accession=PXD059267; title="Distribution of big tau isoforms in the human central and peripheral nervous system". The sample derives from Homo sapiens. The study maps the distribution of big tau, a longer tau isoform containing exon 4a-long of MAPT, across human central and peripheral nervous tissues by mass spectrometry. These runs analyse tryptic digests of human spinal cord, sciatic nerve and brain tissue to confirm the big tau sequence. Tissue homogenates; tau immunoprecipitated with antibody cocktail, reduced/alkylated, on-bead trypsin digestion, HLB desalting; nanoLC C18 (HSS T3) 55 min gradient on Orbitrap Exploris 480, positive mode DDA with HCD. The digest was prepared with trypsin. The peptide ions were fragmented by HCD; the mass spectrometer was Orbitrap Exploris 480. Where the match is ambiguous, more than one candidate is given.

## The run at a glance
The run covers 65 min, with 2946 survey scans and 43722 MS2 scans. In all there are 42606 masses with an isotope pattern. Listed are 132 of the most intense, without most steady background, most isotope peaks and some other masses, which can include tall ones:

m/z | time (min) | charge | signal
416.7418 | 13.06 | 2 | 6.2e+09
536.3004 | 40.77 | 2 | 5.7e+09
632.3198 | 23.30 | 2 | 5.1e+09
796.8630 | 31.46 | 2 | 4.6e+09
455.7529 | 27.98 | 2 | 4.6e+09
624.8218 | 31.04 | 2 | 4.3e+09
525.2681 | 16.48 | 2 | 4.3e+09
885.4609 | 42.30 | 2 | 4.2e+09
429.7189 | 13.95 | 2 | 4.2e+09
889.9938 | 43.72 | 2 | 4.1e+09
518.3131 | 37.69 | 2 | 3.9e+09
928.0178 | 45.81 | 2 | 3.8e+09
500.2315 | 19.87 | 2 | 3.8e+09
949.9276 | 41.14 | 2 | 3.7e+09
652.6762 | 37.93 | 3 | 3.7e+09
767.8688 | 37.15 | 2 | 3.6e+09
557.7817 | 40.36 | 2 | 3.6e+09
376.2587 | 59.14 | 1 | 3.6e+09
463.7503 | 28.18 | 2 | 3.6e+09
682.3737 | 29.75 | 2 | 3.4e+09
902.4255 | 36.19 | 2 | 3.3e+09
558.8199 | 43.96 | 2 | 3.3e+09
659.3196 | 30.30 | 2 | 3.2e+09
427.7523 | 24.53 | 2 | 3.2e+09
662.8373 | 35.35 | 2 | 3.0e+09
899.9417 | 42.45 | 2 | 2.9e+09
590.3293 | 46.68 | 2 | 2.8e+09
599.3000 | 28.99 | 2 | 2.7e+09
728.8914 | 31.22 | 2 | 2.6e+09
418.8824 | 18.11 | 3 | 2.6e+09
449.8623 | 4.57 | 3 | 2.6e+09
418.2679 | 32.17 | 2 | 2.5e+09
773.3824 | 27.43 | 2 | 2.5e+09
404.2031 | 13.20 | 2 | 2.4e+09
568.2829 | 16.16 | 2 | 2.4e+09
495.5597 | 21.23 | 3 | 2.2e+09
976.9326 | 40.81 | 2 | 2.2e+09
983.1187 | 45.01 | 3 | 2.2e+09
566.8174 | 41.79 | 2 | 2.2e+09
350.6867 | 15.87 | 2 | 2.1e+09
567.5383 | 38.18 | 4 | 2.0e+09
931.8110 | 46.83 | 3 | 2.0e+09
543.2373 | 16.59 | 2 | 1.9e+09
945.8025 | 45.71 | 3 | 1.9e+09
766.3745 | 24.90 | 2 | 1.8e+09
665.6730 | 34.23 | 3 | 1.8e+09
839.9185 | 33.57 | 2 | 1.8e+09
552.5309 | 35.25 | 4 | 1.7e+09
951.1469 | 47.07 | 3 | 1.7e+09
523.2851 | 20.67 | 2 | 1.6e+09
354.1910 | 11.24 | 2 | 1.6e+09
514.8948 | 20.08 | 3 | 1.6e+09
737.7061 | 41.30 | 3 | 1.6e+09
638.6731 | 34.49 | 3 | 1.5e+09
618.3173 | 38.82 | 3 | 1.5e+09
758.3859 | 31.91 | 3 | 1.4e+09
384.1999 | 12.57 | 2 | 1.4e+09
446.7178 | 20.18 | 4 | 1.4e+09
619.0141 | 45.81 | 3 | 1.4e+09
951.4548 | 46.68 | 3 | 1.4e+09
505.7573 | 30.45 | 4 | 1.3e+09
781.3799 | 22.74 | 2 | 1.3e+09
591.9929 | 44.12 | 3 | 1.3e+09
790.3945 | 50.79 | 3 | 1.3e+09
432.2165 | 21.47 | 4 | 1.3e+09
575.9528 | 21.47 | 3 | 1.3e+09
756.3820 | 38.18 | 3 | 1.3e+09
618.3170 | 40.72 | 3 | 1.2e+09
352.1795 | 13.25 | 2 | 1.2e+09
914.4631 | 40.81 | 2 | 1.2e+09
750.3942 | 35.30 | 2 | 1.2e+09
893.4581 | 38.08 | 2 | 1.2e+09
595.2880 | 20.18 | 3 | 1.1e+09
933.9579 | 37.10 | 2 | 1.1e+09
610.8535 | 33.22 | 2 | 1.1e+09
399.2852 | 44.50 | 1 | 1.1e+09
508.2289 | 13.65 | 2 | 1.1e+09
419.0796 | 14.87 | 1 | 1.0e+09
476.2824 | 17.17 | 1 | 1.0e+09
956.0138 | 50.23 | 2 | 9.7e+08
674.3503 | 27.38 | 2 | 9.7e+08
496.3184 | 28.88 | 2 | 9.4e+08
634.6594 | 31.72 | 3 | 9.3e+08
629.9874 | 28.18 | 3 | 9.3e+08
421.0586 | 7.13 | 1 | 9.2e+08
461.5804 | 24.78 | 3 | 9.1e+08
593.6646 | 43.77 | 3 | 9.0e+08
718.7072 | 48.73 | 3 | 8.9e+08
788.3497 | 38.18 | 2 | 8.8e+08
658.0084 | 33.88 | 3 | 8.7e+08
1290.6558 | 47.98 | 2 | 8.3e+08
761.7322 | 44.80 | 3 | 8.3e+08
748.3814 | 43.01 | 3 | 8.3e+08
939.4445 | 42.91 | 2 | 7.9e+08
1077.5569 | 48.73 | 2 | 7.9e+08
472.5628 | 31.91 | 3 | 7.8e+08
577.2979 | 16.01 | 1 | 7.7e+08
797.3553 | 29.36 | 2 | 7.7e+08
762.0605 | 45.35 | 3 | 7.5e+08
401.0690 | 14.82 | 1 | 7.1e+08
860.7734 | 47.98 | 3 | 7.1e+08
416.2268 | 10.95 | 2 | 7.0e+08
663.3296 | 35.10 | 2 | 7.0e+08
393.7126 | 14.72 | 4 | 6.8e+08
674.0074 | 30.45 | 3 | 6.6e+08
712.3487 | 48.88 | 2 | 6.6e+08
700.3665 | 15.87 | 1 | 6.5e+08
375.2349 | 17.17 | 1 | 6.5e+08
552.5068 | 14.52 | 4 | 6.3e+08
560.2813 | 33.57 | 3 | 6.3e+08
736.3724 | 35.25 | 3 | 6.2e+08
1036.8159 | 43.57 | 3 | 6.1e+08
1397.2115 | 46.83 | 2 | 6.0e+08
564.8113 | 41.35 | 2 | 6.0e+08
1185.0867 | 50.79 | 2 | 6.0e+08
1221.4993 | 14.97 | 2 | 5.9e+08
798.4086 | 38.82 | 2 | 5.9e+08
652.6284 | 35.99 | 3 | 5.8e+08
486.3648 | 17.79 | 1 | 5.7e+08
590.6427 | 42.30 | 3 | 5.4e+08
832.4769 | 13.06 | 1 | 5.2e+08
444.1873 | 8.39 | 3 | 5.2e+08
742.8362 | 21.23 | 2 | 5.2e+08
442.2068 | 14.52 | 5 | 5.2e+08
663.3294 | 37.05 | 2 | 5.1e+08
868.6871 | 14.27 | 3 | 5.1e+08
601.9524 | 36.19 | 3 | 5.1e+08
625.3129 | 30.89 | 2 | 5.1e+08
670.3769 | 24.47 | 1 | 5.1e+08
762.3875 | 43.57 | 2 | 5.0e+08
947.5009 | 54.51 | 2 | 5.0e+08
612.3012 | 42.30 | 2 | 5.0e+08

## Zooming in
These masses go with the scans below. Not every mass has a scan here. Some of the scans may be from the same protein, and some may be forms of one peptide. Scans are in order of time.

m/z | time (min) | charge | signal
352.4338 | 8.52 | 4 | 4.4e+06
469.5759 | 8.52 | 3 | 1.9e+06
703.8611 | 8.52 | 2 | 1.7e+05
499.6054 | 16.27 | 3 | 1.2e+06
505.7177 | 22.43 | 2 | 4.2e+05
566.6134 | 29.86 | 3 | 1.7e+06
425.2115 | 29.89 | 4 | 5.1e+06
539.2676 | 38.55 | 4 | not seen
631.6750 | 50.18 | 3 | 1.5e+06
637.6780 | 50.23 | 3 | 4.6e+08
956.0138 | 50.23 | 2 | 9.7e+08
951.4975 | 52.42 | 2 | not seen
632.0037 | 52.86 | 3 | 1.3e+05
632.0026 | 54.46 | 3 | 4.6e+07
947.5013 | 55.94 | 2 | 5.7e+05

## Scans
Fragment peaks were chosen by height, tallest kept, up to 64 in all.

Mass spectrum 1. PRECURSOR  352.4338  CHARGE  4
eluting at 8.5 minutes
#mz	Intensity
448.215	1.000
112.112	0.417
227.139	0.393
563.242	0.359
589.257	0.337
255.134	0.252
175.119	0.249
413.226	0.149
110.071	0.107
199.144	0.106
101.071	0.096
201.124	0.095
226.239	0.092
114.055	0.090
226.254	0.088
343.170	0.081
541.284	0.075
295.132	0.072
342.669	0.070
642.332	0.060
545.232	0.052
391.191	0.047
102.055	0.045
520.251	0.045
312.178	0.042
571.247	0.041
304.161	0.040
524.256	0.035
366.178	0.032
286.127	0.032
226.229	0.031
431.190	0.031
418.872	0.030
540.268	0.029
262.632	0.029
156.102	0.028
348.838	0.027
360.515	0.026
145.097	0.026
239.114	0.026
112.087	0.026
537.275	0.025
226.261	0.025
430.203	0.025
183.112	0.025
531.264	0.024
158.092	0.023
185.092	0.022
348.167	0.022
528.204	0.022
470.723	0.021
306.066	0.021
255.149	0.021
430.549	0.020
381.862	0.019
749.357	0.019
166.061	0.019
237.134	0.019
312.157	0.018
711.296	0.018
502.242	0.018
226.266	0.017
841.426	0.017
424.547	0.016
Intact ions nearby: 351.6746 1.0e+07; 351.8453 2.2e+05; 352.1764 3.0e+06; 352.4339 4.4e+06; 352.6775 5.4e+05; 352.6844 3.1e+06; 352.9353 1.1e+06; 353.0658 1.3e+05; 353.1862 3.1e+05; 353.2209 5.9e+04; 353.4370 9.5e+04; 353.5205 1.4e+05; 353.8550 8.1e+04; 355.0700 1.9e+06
Rank 1: VEVHTAQTQTHR, 0.99
Fragment ions: Imm-Q (101.071), Imm-E (102.055), Imm-H (110.071), Imm-R-17 (112.087), y1-17 (158.092), y1 (175.119), a2 (201.124), y4-17^2 (262.632), y2 (312.178), y9^3 (360.515), y3 (413.226), y4-17 (524.256), y9-18^2 (531.264), y9^2 (540.268), y4 (541.284), y5 (642.332), y7 (841.426)

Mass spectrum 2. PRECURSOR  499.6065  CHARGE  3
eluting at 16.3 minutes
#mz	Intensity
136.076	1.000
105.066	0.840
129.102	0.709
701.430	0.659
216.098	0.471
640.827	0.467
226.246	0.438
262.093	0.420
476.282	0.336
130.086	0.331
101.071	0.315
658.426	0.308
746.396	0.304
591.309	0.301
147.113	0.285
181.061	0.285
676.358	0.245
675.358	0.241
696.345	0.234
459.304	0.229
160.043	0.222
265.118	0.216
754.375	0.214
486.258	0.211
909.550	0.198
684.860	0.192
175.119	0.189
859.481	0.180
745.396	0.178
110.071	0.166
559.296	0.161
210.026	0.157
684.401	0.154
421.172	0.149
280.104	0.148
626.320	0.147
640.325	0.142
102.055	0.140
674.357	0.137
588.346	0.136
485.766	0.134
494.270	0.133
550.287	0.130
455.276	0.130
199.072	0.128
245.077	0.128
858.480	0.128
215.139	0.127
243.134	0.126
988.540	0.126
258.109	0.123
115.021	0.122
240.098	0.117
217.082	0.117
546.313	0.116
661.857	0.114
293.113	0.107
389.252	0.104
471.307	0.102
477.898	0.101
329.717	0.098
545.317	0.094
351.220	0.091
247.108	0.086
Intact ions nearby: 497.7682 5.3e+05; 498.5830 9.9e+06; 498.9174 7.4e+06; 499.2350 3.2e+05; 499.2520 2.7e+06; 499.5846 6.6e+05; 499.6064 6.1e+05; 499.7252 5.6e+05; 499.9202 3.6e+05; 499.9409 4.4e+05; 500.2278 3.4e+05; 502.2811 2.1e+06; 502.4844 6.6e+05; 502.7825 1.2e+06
Rank 1: KDEQSPELRPAVK, 0.90
Source protein: Isoform L-MPZ of Myelin protein P0 (MPZ, P25189-2)
Fragment ions: Imm-Q (101.071), Imm-E (102.055), y1-18 (129.102), y1-17 (130.086), y1 (147.113), y8^2 (455.276), b11^2 (626.320), y12^2 (684.860), y8 (909.550)
Probably co-isolated: SQYEQLAEQNRK, charge 3, m/z 498.58; its peaks: b2 (216.098), y4 (545.317), y5 (674.357), y6 (745.396), y7 (858.480)

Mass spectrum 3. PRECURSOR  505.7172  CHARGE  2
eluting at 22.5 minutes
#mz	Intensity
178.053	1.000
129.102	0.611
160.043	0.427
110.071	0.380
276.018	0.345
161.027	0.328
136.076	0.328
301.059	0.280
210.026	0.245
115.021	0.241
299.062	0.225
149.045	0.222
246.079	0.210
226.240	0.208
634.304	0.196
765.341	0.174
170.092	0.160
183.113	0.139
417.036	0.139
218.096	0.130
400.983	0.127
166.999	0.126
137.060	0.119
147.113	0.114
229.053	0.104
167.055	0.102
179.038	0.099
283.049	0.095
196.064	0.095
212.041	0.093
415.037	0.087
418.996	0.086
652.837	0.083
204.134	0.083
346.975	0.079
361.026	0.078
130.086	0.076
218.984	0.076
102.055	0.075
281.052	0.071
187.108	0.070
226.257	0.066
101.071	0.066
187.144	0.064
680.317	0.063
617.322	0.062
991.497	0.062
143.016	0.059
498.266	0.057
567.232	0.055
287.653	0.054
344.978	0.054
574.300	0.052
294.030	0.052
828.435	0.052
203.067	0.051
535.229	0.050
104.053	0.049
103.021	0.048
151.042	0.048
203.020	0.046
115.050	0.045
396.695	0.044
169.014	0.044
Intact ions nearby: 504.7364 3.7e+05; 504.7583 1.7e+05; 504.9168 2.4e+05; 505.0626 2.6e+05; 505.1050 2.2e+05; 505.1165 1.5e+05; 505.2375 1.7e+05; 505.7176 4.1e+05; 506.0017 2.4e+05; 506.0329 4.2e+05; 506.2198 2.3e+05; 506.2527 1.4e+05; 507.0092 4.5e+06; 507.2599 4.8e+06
Rank 1: NMMGLN(+0.98)SDK, 0.65; else something else, 0.35
Source protein: Isoform L-MPZ of Myelin protein P0 (MPZ, P25189-2), if the peptide is right
Fragment ions: Imm-M (104.053), y1-18 (129.102), y1-17 (130.086), y1 (147.113), a2 (218.096), y6 (634.304), y7 (765.341)

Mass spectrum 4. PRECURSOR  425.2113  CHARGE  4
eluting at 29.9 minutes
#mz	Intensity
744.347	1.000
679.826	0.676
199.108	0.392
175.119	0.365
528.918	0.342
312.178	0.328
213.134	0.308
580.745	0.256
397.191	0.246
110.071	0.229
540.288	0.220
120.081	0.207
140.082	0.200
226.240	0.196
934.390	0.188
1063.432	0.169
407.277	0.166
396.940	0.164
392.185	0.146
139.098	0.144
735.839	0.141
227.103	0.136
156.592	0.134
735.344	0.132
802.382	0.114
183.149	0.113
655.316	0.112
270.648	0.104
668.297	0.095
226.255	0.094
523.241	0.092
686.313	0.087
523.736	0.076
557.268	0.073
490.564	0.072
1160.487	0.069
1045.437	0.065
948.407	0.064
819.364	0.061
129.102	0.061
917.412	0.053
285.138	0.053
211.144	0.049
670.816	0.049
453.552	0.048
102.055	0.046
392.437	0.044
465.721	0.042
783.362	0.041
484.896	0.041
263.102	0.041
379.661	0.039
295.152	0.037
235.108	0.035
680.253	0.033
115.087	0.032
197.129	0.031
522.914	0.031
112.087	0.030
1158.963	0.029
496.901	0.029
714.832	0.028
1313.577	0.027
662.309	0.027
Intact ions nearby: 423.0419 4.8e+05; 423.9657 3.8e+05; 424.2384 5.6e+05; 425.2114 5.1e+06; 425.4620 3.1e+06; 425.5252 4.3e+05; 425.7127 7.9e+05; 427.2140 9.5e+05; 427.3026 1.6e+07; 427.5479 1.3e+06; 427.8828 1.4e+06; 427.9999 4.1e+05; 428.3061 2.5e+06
Rank 1: IPEGERVDFDDIHR, 0.99
Source protein: Troponin T, slow skeletal muscle (TNNT1, P13805)
Fragment ions: Imm-E (102.055), Imm-H (110.071), Imm-R-17 (112.087), Imm-F (120.081), y2^2 (156.592), y1 (175.119), a2 (183.149), internal-PE-28 (199.108), b2 (211.144), y3^2 (213.134), internal-PE (227.103), internal-DF-28 (235.108), internal-DF (263.102), y4^2 (270.648), y2-17 (295.152), y2 (312.178), y13^4 (396.940), y13^4 13C (397.191), y11^3 (453.552), y13^3 (528.918), y4 (540.288), y5 (655.316), y11-18^2 (670.816), y11^2 (679.826), y12-18^2 (735.344), y12-17^2 (735.839), y12^2 (744.347), y6 (802.382), y7 (917.412)

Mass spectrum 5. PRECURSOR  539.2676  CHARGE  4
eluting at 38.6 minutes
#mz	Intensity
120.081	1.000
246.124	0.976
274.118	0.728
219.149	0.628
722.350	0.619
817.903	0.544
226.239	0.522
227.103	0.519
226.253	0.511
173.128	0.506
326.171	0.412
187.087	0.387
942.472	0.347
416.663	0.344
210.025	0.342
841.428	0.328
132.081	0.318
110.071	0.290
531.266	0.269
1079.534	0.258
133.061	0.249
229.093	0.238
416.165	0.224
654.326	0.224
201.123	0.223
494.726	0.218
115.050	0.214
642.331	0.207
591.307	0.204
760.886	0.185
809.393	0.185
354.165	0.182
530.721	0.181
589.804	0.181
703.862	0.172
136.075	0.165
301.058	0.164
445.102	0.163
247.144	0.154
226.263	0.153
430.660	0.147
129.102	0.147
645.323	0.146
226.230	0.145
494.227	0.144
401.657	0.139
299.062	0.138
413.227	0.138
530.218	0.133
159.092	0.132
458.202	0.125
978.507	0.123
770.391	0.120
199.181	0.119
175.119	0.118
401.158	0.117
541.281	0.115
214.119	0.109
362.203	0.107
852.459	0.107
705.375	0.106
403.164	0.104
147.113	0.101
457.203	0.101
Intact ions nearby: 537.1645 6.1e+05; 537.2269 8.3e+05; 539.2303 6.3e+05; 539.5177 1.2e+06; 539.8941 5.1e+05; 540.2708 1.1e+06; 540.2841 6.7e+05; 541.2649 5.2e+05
Against scan 1, this peptide measures about 747.34 Da heavier. Shared peaks include scan 1's y1, y3, y4, y5 and y7.
Rank 1: SWFVNNVEVHTAQTQTHR, 0.99
Fragment ions: Imm-H (110.071), Imm-F (120.081), Imm-W (159.092), y1 (175.119), a2 (246.124), b2 (274.118), y3 (413.227), internal-NNVE (457.203), y9-18^2 (531.266), y4 (541.281), y10^2 (589.804), y5 (642.331), y11-18^2 (645.323), y11^2 (654.326), y12^2 (703.862), y13^2 (760.886), y6 (770.391), y14-17^2 (809.393), y14^2 (817.903), y7 (841.428), y8 (942.472), y9 (1079.534)

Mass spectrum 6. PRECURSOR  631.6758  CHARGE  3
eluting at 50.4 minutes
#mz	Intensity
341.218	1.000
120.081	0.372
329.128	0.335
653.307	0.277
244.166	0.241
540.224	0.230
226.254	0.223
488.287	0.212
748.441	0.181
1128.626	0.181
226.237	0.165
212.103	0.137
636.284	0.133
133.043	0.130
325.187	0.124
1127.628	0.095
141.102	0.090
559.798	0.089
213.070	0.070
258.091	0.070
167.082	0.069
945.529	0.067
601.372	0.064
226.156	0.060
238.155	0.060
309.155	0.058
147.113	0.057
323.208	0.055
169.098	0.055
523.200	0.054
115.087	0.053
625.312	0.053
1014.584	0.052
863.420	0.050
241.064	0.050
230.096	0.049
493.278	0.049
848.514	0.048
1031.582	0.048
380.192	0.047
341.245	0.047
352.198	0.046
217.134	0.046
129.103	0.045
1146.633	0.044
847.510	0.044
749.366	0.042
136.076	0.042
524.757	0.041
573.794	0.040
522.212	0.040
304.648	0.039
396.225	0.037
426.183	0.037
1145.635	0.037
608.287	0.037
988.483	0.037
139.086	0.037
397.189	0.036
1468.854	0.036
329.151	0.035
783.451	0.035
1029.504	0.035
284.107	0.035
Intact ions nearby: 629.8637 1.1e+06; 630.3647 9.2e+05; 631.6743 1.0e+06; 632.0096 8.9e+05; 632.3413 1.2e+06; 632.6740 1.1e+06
Rank 1: no reliable match

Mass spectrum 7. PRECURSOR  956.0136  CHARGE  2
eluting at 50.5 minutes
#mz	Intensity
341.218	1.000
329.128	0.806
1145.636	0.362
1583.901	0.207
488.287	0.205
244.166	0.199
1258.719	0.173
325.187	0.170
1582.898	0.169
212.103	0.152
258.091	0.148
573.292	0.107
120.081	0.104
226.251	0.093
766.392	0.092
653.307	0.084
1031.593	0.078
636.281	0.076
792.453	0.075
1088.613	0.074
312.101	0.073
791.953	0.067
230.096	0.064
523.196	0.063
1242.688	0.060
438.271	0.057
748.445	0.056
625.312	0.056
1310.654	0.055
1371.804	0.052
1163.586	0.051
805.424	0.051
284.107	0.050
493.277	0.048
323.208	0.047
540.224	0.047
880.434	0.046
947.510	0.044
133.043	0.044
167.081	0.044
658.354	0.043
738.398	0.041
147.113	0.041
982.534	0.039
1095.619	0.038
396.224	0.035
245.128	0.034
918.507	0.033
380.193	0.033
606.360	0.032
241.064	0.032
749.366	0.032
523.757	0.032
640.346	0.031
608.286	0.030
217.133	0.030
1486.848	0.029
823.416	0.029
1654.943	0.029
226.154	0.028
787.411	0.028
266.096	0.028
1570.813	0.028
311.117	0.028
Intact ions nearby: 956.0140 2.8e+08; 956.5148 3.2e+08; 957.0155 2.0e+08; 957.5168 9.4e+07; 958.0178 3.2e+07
Rank 1: C(+57.02)PAPNLLGGPSVFIFPPK, 0.99
Fragment ions: Imm-F (120.081), a1 (133.043), y1 (147.113), internal-PN (212.103), internal-FP-28 (217.133), y2-18 (226.154), a2 (230.096), y2 (244.166), internal-FP (245.128), b2 (258.091), b3-18 (311.117), y3-18 (323.208), internal-PNL (325.187), b3 (329.128), y3 (341.218), internal-PAPN (380.193), internal-APNL (396.224), internal-PNLL (438.271), y4 (488.287), internal-PAPNL (493.277), b5-17 (523.196), b5 (540.224), internal-PAPNLL (606.360), a6 (625.312), b6-17 (636.281), b6 (653.307), a7 (738.398), y6 (748.445), b7-17 (749.366), b7 (766.392), y15^2 (791.953), y15^2 13C (792.453), b8 (823.416), b9 (880.434), y9 (1031.593), y10 (1088.613), y11 (1145.636), b12 (1163.586), y12 (1258.719), b13 (1310.654), y13 (1371.804), b15 (1570.813), y15 (1582.898), y15 13C (1583.901)

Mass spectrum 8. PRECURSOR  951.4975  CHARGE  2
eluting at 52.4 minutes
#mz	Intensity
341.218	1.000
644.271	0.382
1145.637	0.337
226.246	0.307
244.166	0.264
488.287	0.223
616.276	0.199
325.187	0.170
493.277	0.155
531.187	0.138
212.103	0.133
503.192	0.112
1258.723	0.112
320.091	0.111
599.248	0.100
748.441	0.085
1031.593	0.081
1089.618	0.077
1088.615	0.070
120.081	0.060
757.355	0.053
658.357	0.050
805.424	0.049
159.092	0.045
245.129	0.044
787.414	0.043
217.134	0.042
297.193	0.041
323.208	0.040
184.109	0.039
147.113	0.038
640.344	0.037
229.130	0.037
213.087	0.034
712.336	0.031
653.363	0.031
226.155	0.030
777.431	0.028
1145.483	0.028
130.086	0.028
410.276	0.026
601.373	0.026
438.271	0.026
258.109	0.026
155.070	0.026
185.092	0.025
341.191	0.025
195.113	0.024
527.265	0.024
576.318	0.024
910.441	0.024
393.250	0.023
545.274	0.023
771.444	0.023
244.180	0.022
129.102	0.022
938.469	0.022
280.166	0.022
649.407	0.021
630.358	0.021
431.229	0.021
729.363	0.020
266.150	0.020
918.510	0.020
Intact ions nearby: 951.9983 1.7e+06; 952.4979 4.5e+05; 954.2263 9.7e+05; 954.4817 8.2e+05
Relative to scan 7, the neutral mass is about 9.03 Da lighter. Shared peaks include scan 7's y2, y3, y4, y6, y9, y10, y11 and y12. Shifted by that mass: scan 7's b3 to 320.091, b5 to 531.187, b6 to 644.271, b7 to 757.355.
Rank 1: C(+47.98)PAPNLLGGPSVFIFPPK, 0.85; else something else, 0.15
Fragment ions: Imm-F (120.081), y1-18 (129.102), y1-17 (130.086), y1 (147.113), internal-PN-28 (184.109), internal-PS (185.092), internal-PP (195.113), internal-PN (212.103), internal-FP-28 (217.134), y2-18 (226.155), y2 (244.166), internal-FP (245.129), internal-PAP (266.150), b3 (320.091), y3-18 (323.208), internal-PNL (325.187), y3 (341.218), internal-PSVF (431.229), internal-PNLL (438.271), y4 (488.287), internal-PAPNL (493.277), a5 (503.192), b5 (531.187), y5 (601.373), a6 (616.276), b6 (644.271), a7 (729.363), y6 (748.441), b7 (757.355), y9 (1031.593), y10 (1088.615), y10 13C (1089.618), y11 (1145.637), y12 (1258.723)

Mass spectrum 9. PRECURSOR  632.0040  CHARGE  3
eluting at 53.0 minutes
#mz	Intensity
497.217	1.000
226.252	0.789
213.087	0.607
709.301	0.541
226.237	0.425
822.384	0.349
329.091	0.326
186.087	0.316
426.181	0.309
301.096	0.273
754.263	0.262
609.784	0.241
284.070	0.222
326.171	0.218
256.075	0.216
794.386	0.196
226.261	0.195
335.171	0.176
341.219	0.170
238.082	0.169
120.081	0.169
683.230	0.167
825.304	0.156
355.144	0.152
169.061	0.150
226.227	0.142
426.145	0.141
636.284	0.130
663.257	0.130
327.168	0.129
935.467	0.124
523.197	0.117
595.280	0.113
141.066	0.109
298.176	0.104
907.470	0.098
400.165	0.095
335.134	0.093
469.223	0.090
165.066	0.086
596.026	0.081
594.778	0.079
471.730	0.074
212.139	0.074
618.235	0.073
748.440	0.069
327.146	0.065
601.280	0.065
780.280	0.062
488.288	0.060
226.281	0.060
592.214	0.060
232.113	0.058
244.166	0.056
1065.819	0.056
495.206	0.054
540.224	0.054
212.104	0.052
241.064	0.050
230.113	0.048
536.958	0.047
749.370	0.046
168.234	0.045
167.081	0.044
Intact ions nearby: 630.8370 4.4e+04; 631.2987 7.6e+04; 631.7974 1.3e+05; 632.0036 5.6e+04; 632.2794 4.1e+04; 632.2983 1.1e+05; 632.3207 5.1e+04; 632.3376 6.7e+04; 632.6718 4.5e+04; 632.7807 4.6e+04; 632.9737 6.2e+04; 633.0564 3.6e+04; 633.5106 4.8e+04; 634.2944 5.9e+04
Rank 1: C(+57.02)PAPN(-17.03)LLGGPSVFIFPPK, 0.30; else something else, 0.70
Fragment ions: Imm-F (120.081), y2 (244.166), y3 (341.219), b4 (426.181), y4 (488.288), a5 (495.206), b5 (523.197), b6 (636.284), y6 (748.440), b7 (749.370)

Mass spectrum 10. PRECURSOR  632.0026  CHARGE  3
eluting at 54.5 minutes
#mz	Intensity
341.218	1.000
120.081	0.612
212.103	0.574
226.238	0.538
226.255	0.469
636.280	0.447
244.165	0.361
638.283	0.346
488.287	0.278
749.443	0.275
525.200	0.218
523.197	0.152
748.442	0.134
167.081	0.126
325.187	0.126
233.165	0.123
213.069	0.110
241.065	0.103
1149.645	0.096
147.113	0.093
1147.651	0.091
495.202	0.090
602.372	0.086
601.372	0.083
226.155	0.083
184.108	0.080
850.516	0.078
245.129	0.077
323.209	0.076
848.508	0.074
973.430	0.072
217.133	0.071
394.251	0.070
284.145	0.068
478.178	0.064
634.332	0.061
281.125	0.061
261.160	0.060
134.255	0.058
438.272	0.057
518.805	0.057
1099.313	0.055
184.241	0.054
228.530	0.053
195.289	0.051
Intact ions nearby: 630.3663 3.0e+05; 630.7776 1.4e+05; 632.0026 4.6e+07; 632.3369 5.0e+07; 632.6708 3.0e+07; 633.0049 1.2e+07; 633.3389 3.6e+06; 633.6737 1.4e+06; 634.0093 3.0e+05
Relative to scan 7, this peptide measures about 17.03 Da lighter. Shared peaks include scan 7's y1, y2, y3, y4 and y6. Moved by the same mass: scan 7's b2 to 241.065, b5 to 523.197, b6 to 636.280.
Rank 1: C(+39.99)PAPNLLGGPSVFIFPPK, 0.70; else something else, 0.30
Fragment ions: Imm-F (120.081), y1 (147.113), internal-PN-28 (184.108), internal-PN (212.103), a2 (213.069), internal-FP-28 (217.133), y2-18 (226.155), internal-FI-28 (233.165), b2 (241.065), y2 (244.165), internal-FP (245.129), internal-FI (261.160), y3-18 (323.209), internal-PNL (325.187), y3 (341.218), internal-PNLL (438.272), y4 (488.287), a5 (495.202), b5 (523.197), y5 (601.372), b6 (636.280), y6 (748.442)

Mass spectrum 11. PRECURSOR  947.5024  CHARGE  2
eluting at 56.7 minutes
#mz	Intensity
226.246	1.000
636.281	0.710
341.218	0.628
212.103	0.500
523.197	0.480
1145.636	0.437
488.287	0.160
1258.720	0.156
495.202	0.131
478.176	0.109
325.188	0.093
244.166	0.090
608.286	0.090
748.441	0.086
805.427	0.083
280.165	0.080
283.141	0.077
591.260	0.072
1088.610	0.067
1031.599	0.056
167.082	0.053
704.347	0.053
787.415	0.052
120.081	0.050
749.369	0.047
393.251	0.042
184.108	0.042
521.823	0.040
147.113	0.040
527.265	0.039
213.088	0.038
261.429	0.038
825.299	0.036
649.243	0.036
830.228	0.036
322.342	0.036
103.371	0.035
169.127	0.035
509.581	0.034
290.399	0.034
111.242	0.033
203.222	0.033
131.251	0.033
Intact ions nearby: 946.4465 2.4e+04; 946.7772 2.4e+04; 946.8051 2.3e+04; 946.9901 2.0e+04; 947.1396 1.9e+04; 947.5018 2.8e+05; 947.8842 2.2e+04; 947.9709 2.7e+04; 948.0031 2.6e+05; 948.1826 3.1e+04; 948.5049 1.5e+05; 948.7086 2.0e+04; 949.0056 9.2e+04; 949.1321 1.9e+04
Relative to scan 7, the neutral mass is about 17.02 Da lighter. Recurring here: that scan's y2, y3, y4, y6, y9, y10, y11 and y12. Shifted by that mass: that scan's b5 to 523.197, b6 to 636.281, b7 to 749.369.
Rank 1: C(+57.02)PAPN(-17.03)LLGGPSVFIFPPK, 0.70; else something else, 0.30
Fragment ions: Imm-F (120.081), y1 (147.113), internal-GGP (212.103), y2 (244.166), internal-LGGP (325.188), y3 (341.218), y4 (488.287), a5 (495.202), b5 (523.197), a6 (608.286), b6 (636.281), y6 (748.441), b7 (749.369), y9 (1031.599), y10 (1088.610), y11 (1145.636), y12 (1258.720)

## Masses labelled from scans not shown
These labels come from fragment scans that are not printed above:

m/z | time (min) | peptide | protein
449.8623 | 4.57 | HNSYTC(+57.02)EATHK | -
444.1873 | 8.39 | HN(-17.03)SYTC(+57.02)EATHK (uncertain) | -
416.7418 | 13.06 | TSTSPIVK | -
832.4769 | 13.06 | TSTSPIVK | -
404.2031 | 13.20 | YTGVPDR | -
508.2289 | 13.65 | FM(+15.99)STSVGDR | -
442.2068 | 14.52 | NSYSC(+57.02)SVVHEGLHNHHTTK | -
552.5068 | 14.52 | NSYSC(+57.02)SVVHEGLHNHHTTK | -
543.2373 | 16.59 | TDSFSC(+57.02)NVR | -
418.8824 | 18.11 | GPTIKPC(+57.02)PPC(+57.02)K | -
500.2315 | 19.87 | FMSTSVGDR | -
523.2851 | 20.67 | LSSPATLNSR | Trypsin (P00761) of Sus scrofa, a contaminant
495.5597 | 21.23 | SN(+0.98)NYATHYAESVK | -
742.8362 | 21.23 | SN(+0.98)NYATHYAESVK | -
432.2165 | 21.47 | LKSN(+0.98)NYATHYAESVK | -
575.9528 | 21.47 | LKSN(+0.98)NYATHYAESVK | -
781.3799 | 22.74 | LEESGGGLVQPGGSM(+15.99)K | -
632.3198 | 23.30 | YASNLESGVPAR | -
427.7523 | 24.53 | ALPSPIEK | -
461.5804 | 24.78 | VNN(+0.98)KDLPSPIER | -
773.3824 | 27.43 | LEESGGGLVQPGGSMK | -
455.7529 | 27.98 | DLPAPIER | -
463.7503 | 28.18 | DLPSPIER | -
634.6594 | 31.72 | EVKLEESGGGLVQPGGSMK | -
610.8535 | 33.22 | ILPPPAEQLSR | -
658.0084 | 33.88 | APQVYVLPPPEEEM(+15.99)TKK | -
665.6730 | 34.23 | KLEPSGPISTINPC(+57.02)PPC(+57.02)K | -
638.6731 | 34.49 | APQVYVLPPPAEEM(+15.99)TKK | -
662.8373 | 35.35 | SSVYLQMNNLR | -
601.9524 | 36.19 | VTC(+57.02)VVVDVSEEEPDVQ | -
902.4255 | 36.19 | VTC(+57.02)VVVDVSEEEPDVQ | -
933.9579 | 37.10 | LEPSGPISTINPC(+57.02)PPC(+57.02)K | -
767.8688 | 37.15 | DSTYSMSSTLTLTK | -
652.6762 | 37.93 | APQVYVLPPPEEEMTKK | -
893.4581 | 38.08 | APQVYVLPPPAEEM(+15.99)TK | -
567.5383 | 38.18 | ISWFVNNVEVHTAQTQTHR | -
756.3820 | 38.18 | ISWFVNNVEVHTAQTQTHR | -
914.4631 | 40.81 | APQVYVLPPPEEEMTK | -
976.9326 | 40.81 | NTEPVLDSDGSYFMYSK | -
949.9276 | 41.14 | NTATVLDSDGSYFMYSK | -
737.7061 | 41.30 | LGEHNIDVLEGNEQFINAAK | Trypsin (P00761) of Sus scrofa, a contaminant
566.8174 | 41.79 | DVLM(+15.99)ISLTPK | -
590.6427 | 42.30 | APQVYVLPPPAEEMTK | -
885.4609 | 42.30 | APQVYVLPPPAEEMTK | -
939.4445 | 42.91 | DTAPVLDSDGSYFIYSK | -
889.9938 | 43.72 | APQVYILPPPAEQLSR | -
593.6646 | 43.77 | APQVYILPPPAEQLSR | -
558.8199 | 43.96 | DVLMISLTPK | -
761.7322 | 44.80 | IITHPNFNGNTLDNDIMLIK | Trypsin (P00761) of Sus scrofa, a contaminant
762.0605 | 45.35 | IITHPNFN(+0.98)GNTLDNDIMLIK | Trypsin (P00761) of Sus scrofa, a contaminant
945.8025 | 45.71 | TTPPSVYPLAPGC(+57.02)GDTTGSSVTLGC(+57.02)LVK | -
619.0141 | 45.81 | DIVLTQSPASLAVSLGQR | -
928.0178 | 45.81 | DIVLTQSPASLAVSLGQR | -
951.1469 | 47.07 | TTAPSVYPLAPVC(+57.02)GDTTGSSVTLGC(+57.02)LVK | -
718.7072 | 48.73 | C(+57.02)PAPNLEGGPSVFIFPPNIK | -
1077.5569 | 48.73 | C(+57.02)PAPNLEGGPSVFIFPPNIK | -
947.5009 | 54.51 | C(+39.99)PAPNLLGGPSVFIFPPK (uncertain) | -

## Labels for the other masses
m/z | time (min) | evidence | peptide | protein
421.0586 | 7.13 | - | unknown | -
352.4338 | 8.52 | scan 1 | VEVHTAQTQTHR | -
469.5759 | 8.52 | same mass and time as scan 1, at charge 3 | VEVHTAQTQTHR | -
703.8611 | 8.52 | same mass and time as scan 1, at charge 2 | VEVHTAQTQTHR | -
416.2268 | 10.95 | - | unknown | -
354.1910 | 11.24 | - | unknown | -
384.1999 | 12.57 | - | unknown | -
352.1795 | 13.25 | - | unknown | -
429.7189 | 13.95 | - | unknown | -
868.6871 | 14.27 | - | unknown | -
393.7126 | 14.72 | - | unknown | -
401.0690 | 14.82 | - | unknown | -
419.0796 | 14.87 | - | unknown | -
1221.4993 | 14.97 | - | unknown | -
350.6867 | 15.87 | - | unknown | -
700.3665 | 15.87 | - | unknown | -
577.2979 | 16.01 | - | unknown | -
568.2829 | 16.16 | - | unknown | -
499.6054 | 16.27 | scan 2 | KDEQSPELRPAVK | MPZ
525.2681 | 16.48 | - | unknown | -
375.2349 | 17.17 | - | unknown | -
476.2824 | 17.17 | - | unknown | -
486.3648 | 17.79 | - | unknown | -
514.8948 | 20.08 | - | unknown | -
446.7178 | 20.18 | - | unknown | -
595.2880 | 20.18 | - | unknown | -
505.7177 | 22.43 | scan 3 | NMMGLN(+0.98)SDK (uncertain) | MPZ, if the peptide is right
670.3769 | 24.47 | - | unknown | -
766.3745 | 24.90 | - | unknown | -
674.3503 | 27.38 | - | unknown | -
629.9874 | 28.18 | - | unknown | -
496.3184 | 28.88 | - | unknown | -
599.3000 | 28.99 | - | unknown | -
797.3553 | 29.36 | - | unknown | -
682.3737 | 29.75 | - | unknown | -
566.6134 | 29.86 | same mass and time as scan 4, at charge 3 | IPEGERVDFDDIHR | TNNT1
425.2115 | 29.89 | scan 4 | IPEGERVDFDDIHR | TNNT1
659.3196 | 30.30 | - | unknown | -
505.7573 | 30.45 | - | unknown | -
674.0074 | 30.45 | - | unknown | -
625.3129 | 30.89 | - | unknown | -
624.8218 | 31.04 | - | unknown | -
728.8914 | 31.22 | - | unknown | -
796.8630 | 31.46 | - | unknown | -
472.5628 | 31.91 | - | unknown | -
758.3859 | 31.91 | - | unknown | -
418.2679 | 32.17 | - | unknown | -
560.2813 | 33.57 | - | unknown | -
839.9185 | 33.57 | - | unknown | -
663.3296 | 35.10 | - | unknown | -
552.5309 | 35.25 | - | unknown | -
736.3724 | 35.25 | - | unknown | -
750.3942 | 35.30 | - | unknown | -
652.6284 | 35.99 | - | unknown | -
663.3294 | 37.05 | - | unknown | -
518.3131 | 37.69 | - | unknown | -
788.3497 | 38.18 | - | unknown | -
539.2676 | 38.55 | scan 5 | SWFVNNVEVHTAQTQTHR | -
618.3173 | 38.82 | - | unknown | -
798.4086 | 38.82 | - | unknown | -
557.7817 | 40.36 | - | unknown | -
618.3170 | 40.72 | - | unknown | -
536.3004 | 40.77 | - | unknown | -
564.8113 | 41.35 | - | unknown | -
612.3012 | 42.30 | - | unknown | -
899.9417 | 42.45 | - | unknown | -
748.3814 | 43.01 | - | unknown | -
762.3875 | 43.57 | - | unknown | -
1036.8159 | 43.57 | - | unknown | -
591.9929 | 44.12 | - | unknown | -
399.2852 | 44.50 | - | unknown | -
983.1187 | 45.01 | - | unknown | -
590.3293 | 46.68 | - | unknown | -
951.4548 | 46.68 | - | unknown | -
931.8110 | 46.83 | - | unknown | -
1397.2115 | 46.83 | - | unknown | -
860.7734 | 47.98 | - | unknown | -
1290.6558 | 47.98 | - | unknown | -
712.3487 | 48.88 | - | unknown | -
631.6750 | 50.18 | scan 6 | unknown | -
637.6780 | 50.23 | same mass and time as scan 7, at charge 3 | C(+57.02)PAPNLLGGPSVFIFPPK | -
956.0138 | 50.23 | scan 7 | C(+57.02)PAPNLLGGPSVFIFPPK | -
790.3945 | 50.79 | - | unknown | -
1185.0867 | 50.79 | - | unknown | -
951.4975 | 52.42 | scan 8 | C(+47.98)PAPNLLGGPSVFIFPPK | -
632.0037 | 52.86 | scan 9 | C(+57.02)PAPN(-17.03)LLGGPSVFIFPPK (only a guess) | -
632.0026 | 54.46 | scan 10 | C(+39.99)PAPNLLGGPSVFIFPPK (uncertain) | -
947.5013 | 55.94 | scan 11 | C(+57.02)PAPN(-17.03)LLGGPSVFIFPPK (uncertain) | -
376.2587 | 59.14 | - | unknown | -